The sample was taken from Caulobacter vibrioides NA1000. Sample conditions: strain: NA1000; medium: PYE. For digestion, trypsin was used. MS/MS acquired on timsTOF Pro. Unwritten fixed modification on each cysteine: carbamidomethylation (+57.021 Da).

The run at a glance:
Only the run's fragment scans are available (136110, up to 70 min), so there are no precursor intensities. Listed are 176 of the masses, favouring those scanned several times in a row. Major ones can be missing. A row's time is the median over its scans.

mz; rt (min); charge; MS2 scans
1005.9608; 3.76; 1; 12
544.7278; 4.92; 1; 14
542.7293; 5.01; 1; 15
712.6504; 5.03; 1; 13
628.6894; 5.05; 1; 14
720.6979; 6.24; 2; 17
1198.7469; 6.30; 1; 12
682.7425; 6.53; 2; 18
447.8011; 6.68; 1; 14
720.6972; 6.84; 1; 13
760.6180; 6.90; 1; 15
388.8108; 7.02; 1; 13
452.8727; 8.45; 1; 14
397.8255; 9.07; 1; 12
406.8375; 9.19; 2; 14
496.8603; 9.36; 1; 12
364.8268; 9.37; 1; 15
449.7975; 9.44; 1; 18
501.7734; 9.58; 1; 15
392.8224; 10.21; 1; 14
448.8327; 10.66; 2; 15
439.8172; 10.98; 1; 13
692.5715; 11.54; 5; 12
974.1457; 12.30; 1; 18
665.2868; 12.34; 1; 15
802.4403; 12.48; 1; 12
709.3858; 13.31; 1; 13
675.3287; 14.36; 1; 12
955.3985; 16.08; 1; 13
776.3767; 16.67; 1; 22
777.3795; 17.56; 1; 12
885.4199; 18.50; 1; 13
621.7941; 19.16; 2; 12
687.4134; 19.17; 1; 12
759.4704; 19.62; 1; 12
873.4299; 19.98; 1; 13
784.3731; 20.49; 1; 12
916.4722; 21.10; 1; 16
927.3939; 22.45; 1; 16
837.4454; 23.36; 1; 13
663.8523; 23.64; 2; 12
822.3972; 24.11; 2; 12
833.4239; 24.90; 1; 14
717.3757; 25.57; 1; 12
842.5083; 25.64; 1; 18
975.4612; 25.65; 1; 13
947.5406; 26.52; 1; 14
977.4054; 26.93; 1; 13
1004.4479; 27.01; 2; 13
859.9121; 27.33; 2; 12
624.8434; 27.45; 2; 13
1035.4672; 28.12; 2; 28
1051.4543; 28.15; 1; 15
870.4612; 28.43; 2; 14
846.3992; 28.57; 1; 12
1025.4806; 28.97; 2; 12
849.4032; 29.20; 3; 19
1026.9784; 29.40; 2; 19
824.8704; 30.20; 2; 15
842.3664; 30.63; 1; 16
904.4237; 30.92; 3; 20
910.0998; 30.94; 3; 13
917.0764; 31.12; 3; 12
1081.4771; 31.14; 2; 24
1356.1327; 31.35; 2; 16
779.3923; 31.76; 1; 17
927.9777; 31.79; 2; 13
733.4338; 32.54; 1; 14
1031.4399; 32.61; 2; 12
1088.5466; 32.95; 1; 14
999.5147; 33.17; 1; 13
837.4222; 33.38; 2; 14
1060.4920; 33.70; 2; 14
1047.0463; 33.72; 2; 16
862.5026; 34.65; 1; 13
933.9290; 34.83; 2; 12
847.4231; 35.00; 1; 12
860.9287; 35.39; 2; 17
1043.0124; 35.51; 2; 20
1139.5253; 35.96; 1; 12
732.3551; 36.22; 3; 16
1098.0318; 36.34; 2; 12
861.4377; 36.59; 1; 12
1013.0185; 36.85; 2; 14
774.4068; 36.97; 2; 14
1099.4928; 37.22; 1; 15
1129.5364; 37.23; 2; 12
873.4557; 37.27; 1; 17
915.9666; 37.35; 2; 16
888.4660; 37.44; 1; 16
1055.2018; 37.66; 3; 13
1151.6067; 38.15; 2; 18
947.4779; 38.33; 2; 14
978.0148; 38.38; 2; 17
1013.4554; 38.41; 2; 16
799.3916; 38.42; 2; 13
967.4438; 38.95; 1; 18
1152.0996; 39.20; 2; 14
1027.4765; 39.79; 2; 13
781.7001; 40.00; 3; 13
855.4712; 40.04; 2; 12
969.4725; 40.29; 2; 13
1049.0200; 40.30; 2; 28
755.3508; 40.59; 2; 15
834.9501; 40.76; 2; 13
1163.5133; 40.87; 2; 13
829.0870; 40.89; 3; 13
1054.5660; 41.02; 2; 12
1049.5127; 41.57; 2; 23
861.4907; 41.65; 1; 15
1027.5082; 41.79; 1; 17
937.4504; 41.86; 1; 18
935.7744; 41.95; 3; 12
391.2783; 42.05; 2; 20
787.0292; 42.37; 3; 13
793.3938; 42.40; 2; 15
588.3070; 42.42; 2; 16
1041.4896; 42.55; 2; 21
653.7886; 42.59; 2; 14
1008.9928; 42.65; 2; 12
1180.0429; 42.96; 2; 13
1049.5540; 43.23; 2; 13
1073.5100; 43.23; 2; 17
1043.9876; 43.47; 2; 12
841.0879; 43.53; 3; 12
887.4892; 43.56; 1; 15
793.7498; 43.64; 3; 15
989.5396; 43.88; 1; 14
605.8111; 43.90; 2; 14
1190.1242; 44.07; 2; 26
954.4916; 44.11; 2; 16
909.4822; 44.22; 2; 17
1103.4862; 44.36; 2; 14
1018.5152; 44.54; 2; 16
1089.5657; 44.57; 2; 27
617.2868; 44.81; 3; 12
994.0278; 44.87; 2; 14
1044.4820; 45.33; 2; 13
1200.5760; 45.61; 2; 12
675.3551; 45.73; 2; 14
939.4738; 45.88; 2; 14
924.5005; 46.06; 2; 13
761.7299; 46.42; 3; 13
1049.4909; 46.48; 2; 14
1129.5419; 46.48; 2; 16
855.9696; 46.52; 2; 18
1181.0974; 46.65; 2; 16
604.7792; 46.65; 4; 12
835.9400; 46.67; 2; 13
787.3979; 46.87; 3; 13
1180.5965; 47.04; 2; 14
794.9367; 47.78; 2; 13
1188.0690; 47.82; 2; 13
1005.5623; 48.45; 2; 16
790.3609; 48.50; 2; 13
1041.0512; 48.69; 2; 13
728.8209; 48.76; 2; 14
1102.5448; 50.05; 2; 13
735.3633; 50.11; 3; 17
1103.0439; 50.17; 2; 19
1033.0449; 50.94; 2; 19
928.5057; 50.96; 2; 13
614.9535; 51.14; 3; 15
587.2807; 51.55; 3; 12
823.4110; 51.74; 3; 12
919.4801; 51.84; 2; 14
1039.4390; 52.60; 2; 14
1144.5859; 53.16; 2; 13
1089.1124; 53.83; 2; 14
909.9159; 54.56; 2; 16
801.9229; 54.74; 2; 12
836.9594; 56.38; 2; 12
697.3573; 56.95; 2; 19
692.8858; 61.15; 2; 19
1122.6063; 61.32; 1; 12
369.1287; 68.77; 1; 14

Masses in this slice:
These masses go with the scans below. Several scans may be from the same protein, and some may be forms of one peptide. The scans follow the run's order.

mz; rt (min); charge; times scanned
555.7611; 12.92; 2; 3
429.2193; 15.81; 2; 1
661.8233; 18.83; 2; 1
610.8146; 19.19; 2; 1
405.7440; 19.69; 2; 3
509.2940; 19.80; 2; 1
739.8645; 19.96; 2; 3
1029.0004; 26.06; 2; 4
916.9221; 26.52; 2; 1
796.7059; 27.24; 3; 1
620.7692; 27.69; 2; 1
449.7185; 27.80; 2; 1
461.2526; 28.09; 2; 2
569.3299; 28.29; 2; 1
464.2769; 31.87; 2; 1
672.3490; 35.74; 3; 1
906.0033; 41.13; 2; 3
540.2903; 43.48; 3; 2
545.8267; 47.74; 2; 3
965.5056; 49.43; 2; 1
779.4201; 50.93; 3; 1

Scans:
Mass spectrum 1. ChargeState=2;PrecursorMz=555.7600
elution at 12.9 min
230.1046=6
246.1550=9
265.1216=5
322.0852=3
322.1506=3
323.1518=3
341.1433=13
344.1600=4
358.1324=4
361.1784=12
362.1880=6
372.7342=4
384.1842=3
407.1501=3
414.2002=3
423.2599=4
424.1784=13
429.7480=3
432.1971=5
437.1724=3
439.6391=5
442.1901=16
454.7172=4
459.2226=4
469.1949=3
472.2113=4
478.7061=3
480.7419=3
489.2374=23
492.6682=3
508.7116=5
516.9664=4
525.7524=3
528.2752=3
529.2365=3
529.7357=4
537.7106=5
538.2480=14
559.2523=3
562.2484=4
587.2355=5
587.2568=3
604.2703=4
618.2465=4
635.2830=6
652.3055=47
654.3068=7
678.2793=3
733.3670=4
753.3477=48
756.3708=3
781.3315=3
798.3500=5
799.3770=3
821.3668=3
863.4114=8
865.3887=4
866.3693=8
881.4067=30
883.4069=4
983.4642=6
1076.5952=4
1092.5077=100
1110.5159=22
Assignment: QTQTYQDAR, 99%
Source protein: Parvulin-like PPIase (CCNA_01971, A0A0H3C975)
Peak labels: 246.1550 = y2+ | 341.1433 = b3-NH3+ | 344.1600 = y3-NH3+ | 361.1784 = y3+ | 432.1971 = y7-H2O++ | 442.1901 = b4-NH3+ | 459.2226 = b4+ | 472.2113 = y4-NH3+ | 489.2374 = y4+ | 604.2703 = b5-H2O+ | 635.2830 = y5-NH3+ | 652.3055 = y5+ | 753.3477 = y6+ | 863.4114 = y7-H2O+ | 881.4067 = y7+ | 1110.5159 = parent+

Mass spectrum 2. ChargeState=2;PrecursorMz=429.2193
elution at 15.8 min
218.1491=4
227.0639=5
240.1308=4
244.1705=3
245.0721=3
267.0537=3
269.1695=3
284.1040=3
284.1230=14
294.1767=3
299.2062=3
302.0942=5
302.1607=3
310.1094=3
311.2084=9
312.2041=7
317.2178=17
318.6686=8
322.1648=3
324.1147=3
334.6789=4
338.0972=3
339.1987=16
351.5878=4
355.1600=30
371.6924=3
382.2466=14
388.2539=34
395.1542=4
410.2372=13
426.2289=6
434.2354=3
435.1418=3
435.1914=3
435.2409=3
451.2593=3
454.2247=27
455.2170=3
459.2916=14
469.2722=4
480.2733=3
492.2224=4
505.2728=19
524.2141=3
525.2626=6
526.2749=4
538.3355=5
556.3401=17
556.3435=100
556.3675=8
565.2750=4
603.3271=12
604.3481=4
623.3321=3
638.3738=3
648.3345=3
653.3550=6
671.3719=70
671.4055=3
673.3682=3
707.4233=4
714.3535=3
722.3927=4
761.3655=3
Assignment: GEDPAAVAK, 99%
Source protein: Parvulin-like PPIase (CCNA_01971, A0A0H3C975)
Peak labels: 218.1491 = y2+ | 284.1230 = internal-DPA | 299.2062 = y3-H2O+ | 302.0942 = b3+ | 317.2178 = y3+ | 339.1987 = internal-PAAV | 355.1600 = internal-DPAA | 388.2539 = y4+ | 410.2372 = internal-PAAVA | 459.2916 = y5+ | 556.3435 = y6+ | 653.3550 = y7-H2O+ | 671.3719 = y7+

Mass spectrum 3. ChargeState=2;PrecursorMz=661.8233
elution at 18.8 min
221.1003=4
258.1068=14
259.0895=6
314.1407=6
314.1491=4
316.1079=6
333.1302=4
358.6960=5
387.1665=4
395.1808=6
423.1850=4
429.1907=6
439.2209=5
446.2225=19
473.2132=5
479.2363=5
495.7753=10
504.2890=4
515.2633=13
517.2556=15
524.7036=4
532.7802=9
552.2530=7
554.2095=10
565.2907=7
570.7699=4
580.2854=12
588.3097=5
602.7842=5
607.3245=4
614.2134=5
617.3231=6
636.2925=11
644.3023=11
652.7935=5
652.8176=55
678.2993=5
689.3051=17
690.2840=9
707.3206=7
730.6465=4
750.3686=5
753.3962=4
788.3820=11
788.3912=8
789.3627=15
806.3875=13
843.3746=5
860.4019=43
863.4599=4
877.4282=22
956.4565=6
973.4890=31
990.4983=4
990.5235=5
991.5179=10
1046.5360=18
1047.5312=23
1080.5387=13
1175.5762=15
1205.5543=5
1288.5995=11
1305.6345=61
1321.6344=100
Assignment: QNAQQHVALGQE, 99%
Source protein: Parvulin-like PPIase (CCNA_01971, A0A0H3C975)
Peak labels: 258.1068 = y2-H2O+ | 259.0895 = y2-NH3+ | 314.1491 = b3+ | 316.1079 = y3-NH3+ | 395.1808 = b7-NH3++ | 429.1907 = y4-NH3+ | 439.2209 = b8++ | 446.2225 = y4+ | 515.2633 = b10-H2O++ | 517.2556 = y5+ | 552.2530 = b5-H2O+ | 588.3097 = b11++ | 652.8176 = parent-H2O++ | 689.3051 = b6-H2O+ | 690.2840 = b6-NH3+ | 707.3206 = b6+ | 753.3962 = y7+ | 788.3820 = b7-H2O+ | 789.3627 = b7-NH3+ | 806.3875 = b7+ | 860.4019 = b8-NH3+ | 877.4282 = b8+ | 973.4890 = b9-NH3+ | 990.5235 = b9+ | 1047.5312 = b10+ | 1080.5387 = y10+ | 1175.5762 = b11+

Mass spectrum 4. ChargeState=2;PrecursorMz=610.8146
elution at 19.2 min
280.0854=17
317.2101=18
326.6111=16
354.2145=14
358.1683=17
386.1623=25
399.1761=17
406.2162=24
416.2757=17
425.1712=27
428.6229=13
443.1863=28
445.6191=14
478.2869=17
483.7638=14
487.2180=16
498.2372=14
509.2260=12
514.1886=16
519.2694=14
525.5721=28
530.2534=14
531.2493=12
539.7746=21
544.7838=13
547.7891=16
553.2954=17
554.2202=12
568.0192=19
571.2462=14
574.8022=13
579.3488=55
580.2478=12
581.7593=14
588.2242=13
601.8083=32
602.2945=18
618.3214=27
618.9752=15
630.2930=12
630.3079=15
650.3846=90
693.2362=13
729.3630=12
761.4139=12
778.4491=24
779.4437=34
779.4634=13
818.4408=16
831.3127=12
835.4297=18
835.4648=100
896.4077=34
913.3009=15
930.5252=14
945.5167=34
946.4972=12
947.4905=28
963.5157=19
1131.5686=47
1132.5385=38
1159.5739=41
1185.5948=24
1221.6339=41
Assignment: AGQ[Deamidated]QGQAYVVAK, 85%
Source protein: Parvulin-like PPIase (CCNA_01971, A0A0H3C975)
Peak labels: 358.1683 = a4+ | 386.1623 = b4+ | 425.1712 = b5-H2O+ | 443.1863 = b5+ | 554.2202 = b6-NH3+ | 571.2462 = b6+ | 579.3488 = y5+ | 601.8083 = parent-H2O++ | 602.2945 = parent-NH3++ | 650.3846 = y6+ | 761.4139 = y7-NH3+ | 778.4491 = y7+ | 818.4408 = y8-NH3+ | 835.4648 = y8+ | 946.4972 = y9-NH3+ | 963.5157 = y9+

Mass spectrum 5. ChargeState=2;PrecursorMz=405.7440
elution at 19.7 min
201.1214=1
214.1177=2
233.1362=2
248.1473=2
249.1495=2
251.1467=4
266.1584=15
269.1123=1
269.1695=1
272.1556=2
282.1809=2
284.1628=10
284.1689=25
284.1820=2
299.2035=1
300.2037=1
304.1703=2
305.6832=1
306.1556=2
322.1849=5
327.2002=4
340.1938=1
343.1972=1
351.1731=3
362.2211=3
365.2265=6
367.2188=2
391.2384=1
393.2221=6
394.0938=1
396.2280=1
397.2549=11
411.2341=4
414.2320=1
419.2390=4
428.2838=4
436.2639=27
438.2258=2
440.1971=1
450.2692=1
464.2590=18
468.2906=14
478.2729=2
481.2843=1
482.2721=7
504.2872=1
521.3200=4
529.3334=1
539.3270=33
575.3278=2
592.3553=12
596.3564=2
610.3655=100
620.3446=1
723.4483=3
Assignment: SLAAALHK, 99%
Source protein: Parvulin-like PPIase (CCNA_01971, A0A0H3C975)
Peak labels: 201.1214 = b2+ | 214.1177 = internal-AAA | 251.1467 = internal-LH | 266.1584 = y2-H2O+ | 272.1556 = b3+ | 284.1689 = y2+ | 305.6832 = y6++ | 322.1849 = internal-ALH | 327.2002 = internal-LAAA | 343.1972 = b4+ | 362.2211 = y7++ | 393.2221 = internal-AALH | 396.2280 = b5-H2O+ | 397.2549 = y3+ | 414.2320 = b5+ | 468.2906 = y4+ | 539.3270 = y5+ | 610.3655 = y6+ | 723.4483 = y7+

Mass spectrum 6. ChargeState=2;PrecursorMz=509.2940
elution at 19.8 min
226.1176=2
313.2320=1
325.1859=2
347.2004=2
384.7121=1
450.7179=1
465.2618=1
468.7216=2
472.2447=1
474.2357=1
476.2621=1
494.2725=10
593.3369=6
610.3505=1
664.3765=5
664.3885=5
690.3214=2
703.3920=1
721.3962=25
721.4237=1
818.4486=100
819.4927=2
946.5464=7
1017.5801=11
Assignment: AKPGAVFTAR, 99%
Source protein: Parvulin-like PPIase (CCNA_01971, A0A0H3C975)
Peak labels: 226.1176 = internal-PGA | 325.1859 = internal-PGAV | 347.2004 = y3+ | 465.2618 = y9-NH3++ | 476.2621 = y4-H2O+ | 494.2725 = y4+ | 593.3369 = y5+ | 664.3765 = y6+ | 703.3920 = y7-H2O+ | 721.3962 = y7+ | 818.4486 = y8+ | 946.5464 = y9+ | 1017.5801 = parent+

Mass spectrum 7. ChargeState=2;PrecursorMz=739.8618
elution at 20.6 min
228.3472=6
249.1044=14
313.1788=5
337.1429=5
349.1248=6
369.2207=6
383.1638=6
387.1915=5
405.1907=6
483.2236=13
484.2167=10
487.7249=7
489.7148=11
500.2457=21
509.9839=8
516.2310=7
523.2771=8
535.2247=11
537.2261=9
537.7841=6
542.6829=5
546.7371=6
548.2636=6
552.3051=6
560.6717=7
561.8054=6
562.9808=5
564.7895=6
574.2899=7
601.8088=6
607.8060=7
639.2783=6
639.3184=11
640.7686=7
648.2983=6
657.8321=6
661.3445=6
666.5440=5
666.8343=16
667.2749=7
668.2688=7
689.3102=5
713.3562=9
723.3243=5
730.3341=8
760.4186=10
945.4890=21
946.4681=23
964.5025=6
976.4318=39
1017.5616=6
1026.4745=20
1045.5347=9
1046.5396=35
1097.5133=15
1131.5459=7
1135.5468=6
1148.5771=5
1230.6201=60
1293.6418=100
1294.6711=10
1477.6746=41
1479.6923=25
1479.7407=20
Assignment: GQPVAAHQGVEGVTE, 99%
Source protein: Truncated hemoglobin (CCNA_03152, A0A0H3CE28)
Peak labels: 249.1044 = y2+ | 387.1915 = y4-H2O+ | 405.1907 = y4+ | 516.2310 = y5-H2O+ | 657.8321 = b14-NH3++ | 661.3445 = b7+ | 945.4890 = b10+ | 1026.4745 = y10+ | 1097.5133 = y11+ | 1131.5459 = b12+ | 1230.6201 = b13+ | 1293.6418 = y13+

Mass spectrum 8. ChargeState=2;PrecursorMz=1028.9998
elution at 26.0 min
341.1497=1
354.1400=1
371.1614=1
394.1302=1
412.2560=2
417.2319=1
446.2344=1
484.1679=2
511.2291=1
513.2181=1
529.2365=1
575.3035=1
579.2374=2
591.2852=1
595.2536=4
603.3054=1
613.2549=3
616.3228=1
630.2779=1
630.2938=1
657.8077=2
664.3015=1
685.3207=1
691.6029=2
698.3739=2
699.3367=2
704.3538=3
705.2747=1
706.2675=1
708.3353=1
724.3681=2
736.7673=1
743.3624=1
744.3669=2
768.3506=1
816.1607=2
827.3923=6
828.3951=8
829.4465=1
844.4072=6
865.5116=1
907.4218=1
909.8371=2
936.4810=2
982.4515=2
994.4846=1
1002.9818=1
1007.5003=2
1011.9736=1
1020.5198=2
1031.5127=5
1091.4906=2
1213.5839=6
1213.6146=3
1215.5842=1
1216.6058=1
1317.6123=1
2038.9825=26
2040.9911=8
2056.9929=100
Assignment: QQNGTTLTPDQAVEQGVDR, 90%
Source protein: Parvulin-like PPIase (CCNA_01971, A0A0H3C975)
Peak labels: 354.1400 = b3-NH3+ | 371.1614 = b3+ | 446.2344 = y4+ | 511.2291 = b5-H2O+ | 529.2365 = b5+ | 613.2549 = b6-NH3+ | 630.2779 = b6+ | 657.8077 = y12++ | 685.3207 = y6-H2O+ | 743.3624 = b7+ | 827.3923 = b8-NH3+ | 844.4072 = b8+ | 1213.5839 = y11+

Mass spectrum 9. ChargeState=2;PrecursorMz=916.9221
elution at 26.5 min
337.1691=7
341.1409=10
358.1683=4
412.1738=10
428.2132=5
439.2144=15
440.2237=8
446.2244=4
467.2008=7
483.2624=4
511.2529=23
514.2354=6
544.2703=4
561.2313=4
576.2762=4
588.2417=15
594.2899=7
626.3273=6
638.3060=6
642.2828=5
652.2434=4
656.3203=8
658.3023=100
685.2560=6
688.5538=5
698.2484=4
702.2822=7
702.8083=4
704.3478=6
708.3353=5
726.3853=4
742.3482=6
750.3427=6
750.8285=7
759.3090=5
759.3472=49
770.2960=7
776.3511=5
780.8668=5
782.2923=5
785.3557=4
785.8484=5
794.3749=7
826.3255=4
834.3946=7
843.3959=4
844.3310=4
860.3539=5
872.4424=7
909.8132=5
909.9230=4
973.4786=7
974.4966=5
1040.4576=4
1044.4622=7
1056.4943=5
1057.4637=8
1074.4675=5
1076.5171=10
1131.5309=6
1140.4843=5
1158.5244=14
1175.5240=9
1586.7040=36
Assignment: AMEQQNGTTLTPDQAVE, 99%
Source protein: Parvulin-like PPIase (CCNA_01971, A0A0H3C975)
Peak labels: 341.1409 = internal-PDQ | 428.2132 = y4-H2O+ | 446.2244 = y4+ | 588.2417 = b5+ | 658.3023 = y6+ | 685.2560 = b6-NH3+ | 702.2822 = b6+ | 759.3090 = b7+ | 759.3472 = y7+ | 860.3539 = b8+ | 872.4424 = y8+ | 973.4786 = y9+ | 1057.4637 = b10-NH3+ | 1074.4675 = b10+ | 1131.5309 = y11+ | 1175.5240 = b11+ | 1586.7040 = b15+

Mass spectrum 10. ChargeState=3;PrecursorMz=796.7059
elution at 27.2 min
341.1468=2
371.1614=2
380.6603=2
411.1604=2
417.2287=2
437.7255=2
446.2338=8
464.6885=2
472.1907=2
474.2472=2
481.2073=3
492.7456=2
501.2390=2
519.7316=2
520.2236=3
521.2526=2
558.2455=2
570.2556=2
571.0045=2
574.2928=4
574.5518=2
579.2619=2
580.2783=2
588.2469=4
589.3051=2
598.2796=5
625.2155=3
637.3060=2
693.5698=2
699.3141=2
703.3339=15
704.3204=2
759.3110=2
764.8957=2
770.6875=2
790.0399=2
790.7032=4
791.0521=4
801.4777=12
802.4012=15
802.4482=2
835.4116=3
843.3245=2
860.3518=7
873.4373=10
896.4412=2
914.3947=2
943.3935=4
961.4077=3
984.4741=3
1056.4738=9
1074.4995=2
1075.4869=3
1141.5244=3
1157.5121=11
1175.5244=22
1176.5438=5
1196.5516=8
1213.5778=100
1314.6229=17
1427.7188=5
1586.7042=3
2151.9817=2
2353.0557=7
Against scan 8, the neutral mass is about 331.11 Da heavier. Shared peaks include that scan's y4+ and y11+. Moved by the same mass: that scan's b5+ to 860.3518 (b8+ here), b6+ to 961.4077 (b9+ here), b8+ to 1175.5244 (b11+ here).
Assignment: AMEQQNGTTLTPDQAVEQGVDR, 99%
Source protein: Parvulin-like PPIase (CCNA_01971, A0A0H3C975)
Peak labels: 341.1468 = internal-PDQ | 446.2338 = y4+ | 492.7456 = y9-NH3++ | 574.2928 = y5+ | 588.2469 = b5+ | 598.2796 = y11-H2O++ | 703.3339 = y6+ | 759.3110 = b7+ | 790.7032 = parent-H2O+++ | 802.4012 = y7+ | 835.4116 = y16-NH3++ | 843.3245 = b8-NH3+ | 860.3518 = b8+ | 873.4373 = y8+ | 943.3935 = b9-H2O+ | 961.4077 = b9+ | 984.4741 = y9-NH3+ | 1056.4738 = b10-H2O+ | 1074.4995 = b10+ | 1157.5121 = b11-H2O+ | 1175.5244 = b11+ | 1196.5516 = y11-NH3+ | 1213.5778 = y11+ | 1314.6229 = y12+ | 1427.7188 = y13+ | 1586.7042 = b15+

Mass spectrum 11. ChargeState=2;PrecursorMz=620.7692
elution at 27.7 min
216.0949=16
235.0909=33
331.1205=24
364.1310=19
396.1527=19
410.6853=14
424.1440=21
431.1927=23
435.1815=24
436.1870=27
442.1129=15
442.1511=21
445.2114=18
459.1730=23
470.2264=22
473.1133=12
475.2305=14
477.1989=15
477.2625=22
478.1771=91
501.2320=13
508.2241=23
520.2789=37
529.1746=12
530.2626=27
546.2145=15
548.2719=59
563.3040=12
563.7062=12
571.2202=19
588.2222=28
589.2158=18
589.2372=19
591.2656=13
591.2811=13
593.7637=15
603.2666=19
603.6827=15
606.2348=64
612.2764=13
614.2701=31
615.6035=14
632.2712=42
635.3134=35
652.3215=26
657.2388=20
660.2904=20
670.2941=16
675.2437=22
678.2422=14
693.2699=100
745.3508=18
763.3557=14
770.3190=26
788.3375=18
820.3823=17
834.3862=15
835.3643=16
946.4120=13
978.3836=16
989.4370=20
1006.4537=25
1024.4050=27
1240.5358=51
Assignment: TAFDLSQGGESE, 99%
Source protein: Parvulin-like PPIase (CCNA_01971, A0A0H3C975)
Peak labels: 235.0909 = y2+ | 364.1310 = y3+ | 435.1815 = b4+ | 478.1771 = y5+ | 520.2789 = a5+ | 530.2626 = b5-H2O+ | 548.2719 = b5+ | 588.2222 = y6-H2O+ | 589.2158 = y6-NH3+ | 606.2348 = y6+ | 635.3134 = b6+ | 693.2699 = y7+ | 745.3508 = b7-H2O+ | 763.3557 = b7+ | 788.3375 = y8-H2O+ | 820.3823 = b8+ | 989.4370 = b10-NH3+ | 1006.4537 = b10+ | 1240.5358 = parent+

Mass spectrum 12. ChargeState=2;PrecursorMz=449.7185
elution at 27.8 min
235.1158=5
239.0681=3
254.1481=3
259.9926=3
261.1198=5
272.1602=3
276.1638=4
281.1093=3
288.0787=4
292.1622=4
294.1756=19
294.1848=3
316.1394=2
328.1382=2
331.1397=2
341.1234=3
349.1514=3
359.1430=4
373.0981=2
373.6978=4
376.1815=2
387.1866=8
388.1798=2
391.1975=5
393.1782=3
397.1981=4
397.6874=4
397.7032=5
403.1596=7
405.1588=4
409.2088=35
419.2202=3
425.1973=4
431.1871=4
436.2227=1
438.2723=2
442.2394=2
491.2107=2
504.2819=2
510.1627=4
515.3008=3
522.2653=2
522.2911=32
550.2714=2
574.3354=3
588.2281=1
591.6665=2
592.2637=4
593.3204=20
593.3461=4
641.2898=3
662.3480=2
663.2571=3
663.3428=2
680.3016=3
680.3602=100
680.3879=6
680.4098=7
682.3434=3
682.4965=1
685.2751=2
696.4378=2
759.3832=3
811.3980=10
Assignment: SMSAIDFK, 99%
Source protein: Parvulin-like PPIase (CCNA_01971, A0A0H3C975)
Peak labels: 254.1481 = internal-SAI-H2O | 272.1602 = internal-SAI | 294.1848 = y2+ | 359.1430 = b4-H2O+ | 387.1866 = internal-SAID | 391.1975 = y3-H2O+ | 397.1981 = y7-H2O++ | 397.6874 = y7-NH3++ | 409.2088 = y3+ | 504.2819 = y4-H2O+ | 522.2911 = y4+ | 593.3204 = y5+ | 662.3480 = y6-H2O+ | 663.3428 = y6-NH3+ | 680.3602 = y6+ | 811.3980 = y7+

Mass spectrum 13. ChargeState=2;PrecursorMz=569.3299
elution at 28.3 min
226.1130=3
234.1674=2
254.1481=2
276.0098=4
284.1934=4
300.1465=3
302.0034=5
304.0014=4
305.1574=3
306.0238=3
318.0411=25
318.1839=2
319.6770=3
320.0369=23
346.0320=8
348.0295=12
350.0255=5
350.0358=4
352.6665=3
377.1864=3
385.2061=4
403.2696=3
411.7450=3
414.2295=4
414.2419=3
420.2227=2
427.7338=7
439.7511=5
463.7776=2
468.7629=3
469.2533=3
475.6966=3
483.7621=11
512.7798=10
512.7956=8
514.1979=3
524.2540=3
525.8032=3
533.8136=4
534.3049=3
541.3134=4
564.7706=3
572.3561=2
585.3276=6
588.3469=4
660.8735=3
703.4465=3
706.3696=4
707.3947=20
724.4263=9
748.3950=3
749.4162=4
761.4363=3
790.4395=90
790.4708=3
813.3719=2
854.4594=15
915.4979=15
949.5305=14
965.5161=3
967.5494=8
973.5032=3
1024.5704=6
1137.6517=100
Assignment: LGLFHRPGAVA, 99%
Source protein: Truncated hemoglobin (CCNA_03152, A0A0H3CE28)
Peak labels: 284.1934 = b3+ | 414.2295 = y5+ | 427.7338 = y8++ | 439.7511 = b8++ | 512.7956 = y10++ | 707.3947 = y7+ | 724.4263 = b6+ | 854.4594 = y8+ | 949.5305 = b9+ | 967.5494 = y9+ | 1024.5704 = y10+ | 1137.6517 = parent+

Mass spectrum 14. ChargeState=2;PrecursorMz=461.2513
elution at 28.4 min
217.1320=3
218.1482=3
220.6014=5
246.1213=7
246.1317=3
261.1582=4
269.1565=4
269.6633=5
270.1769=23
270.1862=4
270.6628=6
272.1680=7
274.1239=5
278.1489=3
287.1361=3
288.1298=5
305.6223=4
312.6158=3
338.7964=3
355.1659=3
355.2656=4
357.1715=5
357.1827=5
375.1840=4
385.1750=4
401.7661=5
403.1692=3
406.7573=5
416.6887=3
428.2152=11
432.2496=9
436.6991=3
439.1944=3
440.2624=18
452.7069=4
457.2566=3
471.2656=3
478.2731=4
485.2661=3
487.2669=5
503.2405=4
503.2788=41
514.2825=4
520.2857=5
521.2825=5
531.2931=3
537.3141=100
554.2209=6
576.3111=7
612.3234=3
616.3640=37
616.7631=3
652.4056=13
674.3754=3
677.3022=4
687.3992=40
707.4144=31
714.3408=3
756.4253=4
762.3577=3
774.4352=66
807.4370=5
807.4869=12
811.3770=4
Assignment: FSAIADGLK, 99%
Source protein: Parvulin-like PPIase (CCNA_01971, A0A0H3C975)
Peak labels: 278.1489 = a3+ | 288.1298 = b3-H2O+ | 432.2496 = y4+ | 485.2661 = y5-H2O+ | 503.2788 = y5+ | 616.3640 = y6+ | 687.3992 = y7+ | 756.4253 = y8-H2O+ | 774.4352 = y8+

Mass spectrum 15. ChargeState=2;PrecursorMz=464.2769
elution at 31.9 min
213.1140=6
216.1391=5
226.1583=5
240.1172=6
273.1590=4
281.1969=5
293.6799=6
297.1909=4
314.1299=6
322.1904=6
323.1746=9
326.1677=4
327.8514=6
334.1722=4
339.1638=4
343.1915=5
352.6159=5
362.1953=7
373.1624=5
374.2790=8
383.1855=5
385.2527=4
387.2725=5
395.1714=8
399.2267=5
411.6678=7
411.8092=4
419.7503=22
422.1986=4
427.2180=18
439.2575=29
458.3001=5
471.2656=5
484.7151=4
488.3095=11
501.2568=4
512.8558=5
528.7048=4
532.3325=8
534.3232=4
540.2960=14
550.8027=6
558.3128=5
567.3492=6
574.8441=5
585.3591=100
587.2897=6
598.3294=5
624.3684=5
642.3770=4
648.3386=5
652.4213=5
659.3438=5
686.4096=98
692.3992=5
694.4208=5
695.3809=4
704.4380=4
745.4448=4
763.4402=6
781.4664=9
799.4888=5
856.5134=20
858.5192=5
Assignment: AGLTPDIIK, 75%; or AGLTPDILK, 25%
Source protein: Parvulin-like PPIase (CCNA_01971, A0A0H3C975)
Peak labels for the leading candidate: 326.1677 = internal-PDI | 343.1915 = b4+ | 419.7503 = y8-H2O++ | 427.2180 = internal-LTPD | 439.2575 = internal-PDII | 488.3095 = y4+ | 567.3492 = y5-H2O+ | 585.3591 = y5+ | 686.4096 = y6+ | 763.4402 = b8-H2O+ | 781.4664 = y7-H2O+ | 799.4888 = y7+ | 856.5134 = y8+

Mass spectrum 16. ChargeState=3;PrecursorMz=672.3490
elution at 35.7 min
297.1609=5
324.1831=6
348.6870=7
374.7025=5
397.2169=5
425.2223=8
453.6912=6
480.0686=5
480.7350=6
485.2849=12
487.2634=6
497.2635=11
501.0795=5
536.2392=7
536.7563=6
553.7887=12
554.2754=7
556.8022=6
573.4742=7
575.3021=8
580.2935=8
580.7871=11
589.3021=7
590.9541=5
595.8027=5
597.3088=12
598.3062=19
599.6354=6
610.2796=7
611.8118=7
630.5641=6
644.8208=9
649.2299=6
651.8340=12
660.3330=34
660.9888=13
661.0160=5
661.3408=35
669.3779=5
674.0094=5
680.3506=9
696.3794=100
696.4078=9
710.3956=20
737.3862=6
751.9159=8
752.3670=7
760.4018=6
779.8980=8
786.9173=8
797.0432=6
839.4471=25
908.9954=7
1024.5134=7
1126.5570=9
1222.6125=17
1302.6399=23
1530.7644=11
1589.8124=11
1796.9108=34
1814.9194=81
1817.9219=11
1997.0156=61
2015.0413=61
Assignment: TVQRPNPPTDAQLTAFMK, 99%
Source protein: Parvulin-like PPIase (CCNA_01971, A0A0H3C975)
Peak labels: 348.6870 = b6++ | 397.2169 = b7++ | 425.2223 = y3+ | 485.2849 = b4+ | 487.2634 = b9-H2O++ | 553.7887 = b10++ | 554.2754 = y10-H2O++ | 580.2935 = b11-H2O++ | 580.7871 = b11-NH3++ | 589.3021 = b11++ | 597.3088 = y5+ | 610.2796 = internal-PPTDAQ | 611.8118 = y11++ | 644.8208 = b12-NH3++ | 651.8340 = y12-NH3++ | 660.3330 = y12++ | 696.3794 = b6+ | 710.3956 = y6+ | 760.4018 = b14++ | 786.9173 = b15-H2O++ | 1024.5134 = y9+ | 1222.6125 = y11+ | 1302.6399 = y12-NH3+ | 1530.7644 = y14+ | 1796.9108 = y16-H2O+ | 1814.9194 = y16+ | 2015.0413 = parent+

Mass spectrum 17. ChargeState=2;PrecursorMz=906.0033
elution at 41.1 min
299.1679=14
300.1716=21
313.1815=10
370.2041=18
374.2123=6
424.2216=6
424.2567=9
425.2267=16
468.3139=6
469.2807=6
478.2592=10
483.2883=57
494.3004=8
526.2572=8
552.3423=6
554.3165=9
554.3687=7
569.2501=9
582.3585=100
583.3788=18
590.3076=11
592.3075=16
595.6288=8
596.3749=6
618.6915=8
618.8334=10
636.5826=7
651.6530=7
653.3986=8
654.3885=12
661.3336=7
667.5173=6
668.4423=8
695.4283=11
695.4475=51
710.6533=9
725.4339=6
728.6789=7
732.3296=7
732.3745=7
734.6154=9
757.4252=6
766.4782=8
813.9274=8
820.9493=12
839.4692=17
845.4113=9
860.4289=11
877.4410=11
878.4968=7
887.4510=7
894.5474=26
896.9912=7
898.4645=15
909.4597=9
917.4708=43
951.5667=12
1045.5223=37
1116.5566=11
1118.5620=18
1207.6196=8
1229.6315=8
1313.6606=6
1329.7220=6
Assignment: VAQIAVLAQGQAANGLMR, 99%
Source protein: Parvulin-like PPIase (CCNA_01971, A0A0H3C975)
Peak labels: 299.1679 = b3+ | 483.2883 = b5+ | 554.3687 = a6+ | 582.3585 = b6+ | 590.3076 = y5+ | 661.3336 = y6+ | 695.4475 = b7+ | 732.3745 = y7+ | 766.4782 = b8+ | 820.9493 = y16++ | 860.4289 = y8+ | 894.5474 = b9+ | 896.9912 = parent-H2O++ | 917.4708 = y9+ | 951.5667 = b10+ | 1045.5223 = y10+ | 1116.5566 = y11+ | 1229.6315 = y12+

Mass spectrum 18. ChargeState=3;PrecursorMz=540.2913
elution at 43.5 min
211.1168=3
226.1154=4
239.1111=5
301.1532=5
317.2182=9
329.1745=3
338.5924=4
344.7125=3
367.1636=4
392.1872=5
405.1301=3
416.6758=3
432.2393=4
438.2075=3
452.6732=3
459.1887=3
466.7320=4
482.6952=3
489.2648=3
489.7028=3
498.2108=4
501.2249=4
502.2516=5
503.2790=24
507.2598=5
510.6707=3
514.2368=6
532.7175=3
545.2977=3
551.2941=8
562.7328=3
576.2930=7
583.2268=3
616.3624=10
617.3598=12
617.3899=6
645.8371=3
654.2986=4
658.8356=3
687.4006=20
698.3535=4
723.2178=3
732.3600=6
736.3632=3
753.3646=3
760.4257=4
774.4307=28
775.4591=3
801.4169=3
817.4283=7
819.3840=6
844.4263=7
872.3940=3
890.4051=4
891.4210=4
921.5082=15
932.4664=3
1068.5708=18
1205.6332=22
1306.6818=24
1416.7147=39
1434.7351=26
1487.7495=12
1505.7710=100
Against scan 14, the neutral mass is about 697.36 Da heavier. The peaks in common include scan 14's y4+, y5+, y6+, y7+ and y8+.
Assignment: IAQTHFFSAIADGLK, 99%
Source protein: Parvulin-like PPIase (CCNA_01971, A0A0H3C975)
Peak labels: 211.1168 = internal-TH-CO | 239.1111 = internal-TH | 317.2182 = y3+ | 432.2393 = y4+ | 438.2075 = internal-AQTH | 466.7320 = b8++ | 502.2516 = b9++ | 503.2790 = y5+ | 514.2368 = internal-QTHF | 551.2941 = b5+ | 616.3624 = y6+ | 687.4006 = y7+ | 698.3535 = b6+ | 774.4307 = y8+ | 921.5082 = y9+ | 932.4664 = b8+ | 1068.5708 = y10+ | 1205.6332 = y11+ | 1306.6818 = y12+ | 1416.7147 = y13-H2O+ | 1434.7351 = y13+ | 1487.7495 = y14-H2O+ | 1505.7710 = y14+

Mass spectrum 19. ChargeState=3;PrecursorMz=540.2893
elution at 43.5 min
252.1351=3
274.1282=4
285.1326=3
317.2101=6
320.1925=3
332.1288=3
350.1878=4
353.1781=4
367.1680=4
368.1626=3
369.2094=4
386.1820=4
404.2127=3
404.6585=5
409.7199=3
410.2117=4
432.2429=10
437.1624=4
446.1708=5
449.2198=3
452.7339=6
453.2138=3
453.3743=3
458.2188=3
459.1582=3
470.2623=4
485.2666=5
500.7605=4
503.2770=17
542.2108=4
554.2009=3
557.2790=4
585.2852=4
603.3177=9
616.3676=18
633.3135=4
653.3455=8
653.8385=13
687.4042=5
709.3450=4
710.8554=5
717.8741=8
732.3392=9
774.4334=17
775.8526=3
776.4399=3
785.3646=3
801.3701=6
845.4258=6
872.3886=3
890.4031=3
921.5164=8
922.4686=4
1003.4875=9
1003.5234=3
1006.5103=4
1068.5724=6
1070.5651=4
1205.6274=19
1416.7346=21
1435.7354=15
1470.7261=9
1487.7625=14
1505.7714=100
Same precursor as scan 18 and at about the same time. Shared peaks include that scan's y5+, y6+, y7+, y8+, y9+, y10+, y11+ and y14+.
Assignment: IAQTHFFSAIADGLK, 99%
Source protein: Parvulin-like PPIase (CCNA_01971, A0A0H3C975)
Peak labels: 285.1326 = internal-HF | 386.1820 = internal-THF | 432.2429 = y4+ | 452.7339 = y9-NH3++ | 453.2138 = internal-FFSA | 458.2188 = b8-NH3++ | 485.2666 = y5-H2O+ | 503.2770 = y5+ | 603.3177 = y11++ | 616.3676 = y6+ | 653.8385 = y12++ | 687.4042 = y7+ | 709.3450 = y13-NH3++ | 717.8741 = y13++ | 774.4334 = y8+ | 845.4258 = b7+ | 921.5164 = y9+ | 1003.4875 = b9+ | 1068.5724 = y10+ | 1205.6274 = y11+ | 1416.7346 = y13-H2O+ | 1487.7625 = y14-H2O+ | 1505.7714 = y14+

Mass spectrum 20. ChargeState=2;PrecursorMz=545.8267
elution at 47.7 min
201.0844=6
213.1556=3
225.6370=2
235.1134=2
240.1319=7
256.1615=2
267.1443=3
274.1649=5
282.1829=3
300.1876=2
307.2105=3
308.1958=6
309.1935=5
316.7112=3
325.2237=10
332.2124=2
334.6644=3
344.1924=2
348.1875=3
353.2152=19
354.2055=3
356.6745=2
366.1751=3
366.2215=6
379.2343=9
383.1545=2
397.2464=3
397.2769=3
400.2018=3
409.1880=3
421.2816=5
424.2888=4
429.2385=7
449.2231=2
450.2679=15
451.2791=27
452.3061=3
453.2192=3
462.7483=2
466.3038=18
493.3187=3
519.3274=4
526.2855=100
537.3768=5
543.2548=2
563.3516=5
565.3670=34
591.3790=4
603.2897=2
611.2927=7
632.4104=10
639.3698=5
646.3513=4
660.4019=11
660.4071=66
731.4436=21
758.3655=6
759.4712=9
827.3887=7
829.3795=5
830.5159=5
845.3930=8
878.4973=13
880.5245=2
Assignment: IVPAALPPLAE, 98%
Source protein: Parvulin-like PPIase (CCNA_01971, A0A0H3C975)
Peak labels: 201.0844 = y2-H2O+ | 213.1556 = b2+ | 240.1319 = internal-PAA | 282.1829 = internal-ALP | 308.1958 = internal-LPP | 353.2152 = internal-PAAL | 379.2343 = internal-ALPP | 421.2816 = internal-LPPL | 429.2385 = y4+ | 450.2679 = internal-PAALP | 526.2855 = y5+ | 537.3768 = a6+ | 565.3670 = b6+ | 639.3698 = y6+ | 759.4712 = b8+ | 878.4973 = y9+

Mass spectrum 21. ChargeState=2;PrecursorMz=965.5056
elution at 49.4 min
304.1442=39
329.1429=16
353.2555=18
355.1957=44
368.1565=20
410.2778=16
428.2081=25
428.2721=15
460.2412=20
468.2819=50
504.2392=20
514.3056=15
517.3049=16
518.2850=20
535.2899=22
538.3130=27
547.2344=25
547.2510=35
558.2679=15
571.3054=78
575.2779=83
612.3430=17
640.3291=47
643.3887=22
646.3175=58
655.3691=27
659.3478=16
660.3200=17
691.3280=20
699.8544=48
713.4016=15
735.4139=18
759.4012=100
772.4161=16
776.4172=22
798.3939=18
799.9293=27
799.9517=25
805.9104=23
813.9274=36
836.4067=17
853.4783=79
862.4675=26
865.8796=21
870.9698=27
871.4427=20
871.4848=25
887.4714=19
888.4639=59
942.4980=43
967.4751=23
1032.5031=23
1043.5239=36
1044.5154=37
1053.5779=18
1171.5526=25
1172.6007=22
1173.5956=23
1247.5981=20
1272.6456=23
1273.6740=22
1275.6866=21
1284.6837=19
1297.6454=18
Assignment: VADAAFALQTGQVSGPIIGD, 90%
Source protein: Parvulin-like PPIase (CCNA_01971, A0A0H3C975)
Peak labels: 329.1429 = internal-ADAA | 355.1957 = internal-SGPI | 428.2081 = b5+ | 571.3054 = y6+ | 575.2779 = b6+ | 640.3291 = y7-H2O+ | 646.3175 = b7+ | 759.4012 = b8+ | 887.4714 = b9+ | 942.4980 = y10+ | 1043.5239 = y11+ | 1173.5956 = b12+ | 1272.6456 = b13+ | 1284.6837 = y13+

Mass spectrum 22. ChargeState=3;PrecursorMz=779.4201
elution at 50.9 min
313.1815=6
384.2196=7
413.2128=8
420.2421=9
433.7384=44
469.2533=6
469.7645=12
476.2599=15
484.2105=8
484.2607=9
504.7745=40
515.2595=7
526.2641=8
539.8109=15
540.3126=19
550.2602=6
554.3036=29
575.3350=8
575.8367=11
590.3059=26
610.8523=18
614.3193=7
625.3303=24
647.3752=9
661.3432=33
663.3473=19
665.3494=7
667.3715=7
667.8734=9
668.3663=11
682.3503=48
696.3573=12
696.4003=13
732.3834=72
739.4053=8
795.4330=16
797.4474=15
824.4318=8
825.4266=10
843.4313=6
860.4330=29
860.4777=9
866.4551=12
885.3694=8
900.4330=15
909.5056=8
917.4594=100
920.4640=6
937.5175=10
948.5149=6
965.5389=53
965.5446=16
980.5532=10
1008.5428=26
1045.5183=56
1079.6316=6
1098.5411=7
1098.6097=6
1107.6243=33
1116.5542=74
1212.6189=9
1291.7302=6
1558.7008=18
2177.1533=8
Against scan 17, this peptide measures about 525.25 Da heavier. Shared peaks include scan 17's y5+, y6+, y7+, y8+, y9+, y10+ and y11+. Shifted by that mass: that scan's b3+ to 824.4318 (b9+ here), b5+ to 1008.5428 (b11+ here), b6+ to 1107.6243 (b12+ here), b8+ to 1291.7302 (b14+ here).
Assignment: AAPTANVAQIAVLAQGQAANGLMR, 99%
Source protein: Parvulin-like PPIase (CCNA_01971, A0A0H3C975)
Peak labels: 413.2128 = internal-NVAQ | 476.2599 = y4+ | 526.2641 = b6+ | 550.2602 = y11-NH3++ | 590.3059 = y5+ | 625.3303 = b7+ | 661.3432 = y6+ | 668.3663 = a8+ | 696.3573 = b8+ | 732.3834 = y7+ | 824.4318 = b9+ | 860.4330 = y8+ | 900.4330 = y9-NH3+ | 917.4594 = y9+ | 937.5175 = b10+ | 980.5532 = a11+ | 1008.5428 = b11+ | 1045.5183 = y10+ | 1107.6243 = b12+ | 1116.5542 = y11+ | 1212.6189 = y12-NH3+ | 1291.7302 = b14+ | 2177.1533 = y22-NH3+

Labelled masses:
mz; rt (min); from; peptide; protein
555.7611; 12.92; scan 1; QTQTYQDAR; Parvulin-like PPIase (A0A0H3C975)
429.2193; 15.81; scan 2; GEDPAAVAK; Parvulin-like PPIase (A0A0H3C975)
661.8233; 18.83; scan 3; QNAQQHVALGQE; Parvulin-like PPIase (A0A0H3C975)
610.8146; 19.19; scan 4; AGQ[Deamidated]QGQAYVVAK; Parvulin-like PPIase (A0A0H3C975)
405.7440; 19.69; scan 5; SLAAALHK; Parvulin-like PPIase (A0A0H3C975)
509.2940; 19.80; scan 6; AKPGAVFTAR; Parvulin-like PPIase (A0A0H3C975)
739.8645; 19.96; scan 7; GQPVAAHQGVEGVTE; Truncated hemoglobin (A0A0H3CE28)
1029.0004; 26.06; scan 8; QQNGTTLTPDQAVEQGVDR; Parvulin-like PPIase (A0A0H3C975)
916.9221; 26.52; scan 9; AMEQQNGTTLTPDQAVE; Parvulin-like PPIase (A0A0H3C975)
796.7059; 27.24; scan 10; AMEQQNGTTLTPDQAVEQGVDR; Parvulin-like PPIase (A0A0H3C975)
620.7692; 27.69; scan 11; TAFDLSQGGESE; Parvulin-like PPIase (A0A0H3C975)
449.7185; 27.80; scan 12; SMSAIDFK; Parvulin-like PPIase (A0A0H3C975)
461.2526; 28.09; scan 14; FSAIADGLK; Parvulin-like PPIase (A0A0H3C975)
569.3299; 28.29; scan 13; LGLFHRPGAVA; Truncated hemoglobin (A0A0H3CE28)
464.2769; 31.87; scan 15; AGLTPDIIK (I or L uncertain); Parvulin-like PPIase (A0A0H3C975)
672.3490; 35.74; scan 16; TVQRPNPPTDAQLTAFMK; Parvulin-like PPIase (A0A0H3C975)
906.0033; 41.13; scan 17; VAQIAVLAQGQAANGLMR; Parvulin-like PPIase (A0A0H3C975)
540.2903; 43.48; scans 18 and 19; IAQTHFFSAIADGLK; Parvulin-like PPIase (A0A0H3C975)
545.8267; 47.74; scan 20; IVPAALPPLAE; Parvulin-like PPIase (A0A0H3C975)
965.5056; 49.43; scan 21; VADAAFALQTGQVSGPIIGD; Parvulin-like PPIase (A0A0H3C975)
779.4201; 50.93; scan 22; AAPTANVAQIAVLAQGQAANGLMR; Parvulin-like PPIase (A0A0H3C975)

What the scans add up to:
- Scans 1, 2, 3, 4, 5, 6, 8, 9, 10, 11, 12, 14, 15, 16, 17, 18, 19, 20, 21 and 22: 19 peptides of Parvulin-like PPIase (CCNA_01971, A0A0H3C975). These scans cover residues 49-56, 65-86, 97-104, 166-180, 208-225, 300-308, 330-349, 391-399, 435-455, 472-482, 538-549, 557-578 and 584-607 of its 654 residues.
- Scans 7 and 13: 2 peptides of Truncated hemoglobin (CCNA_03152, A0A0H3CE28). These scans cover residues 74-88 and 127-137 of its 137 residues.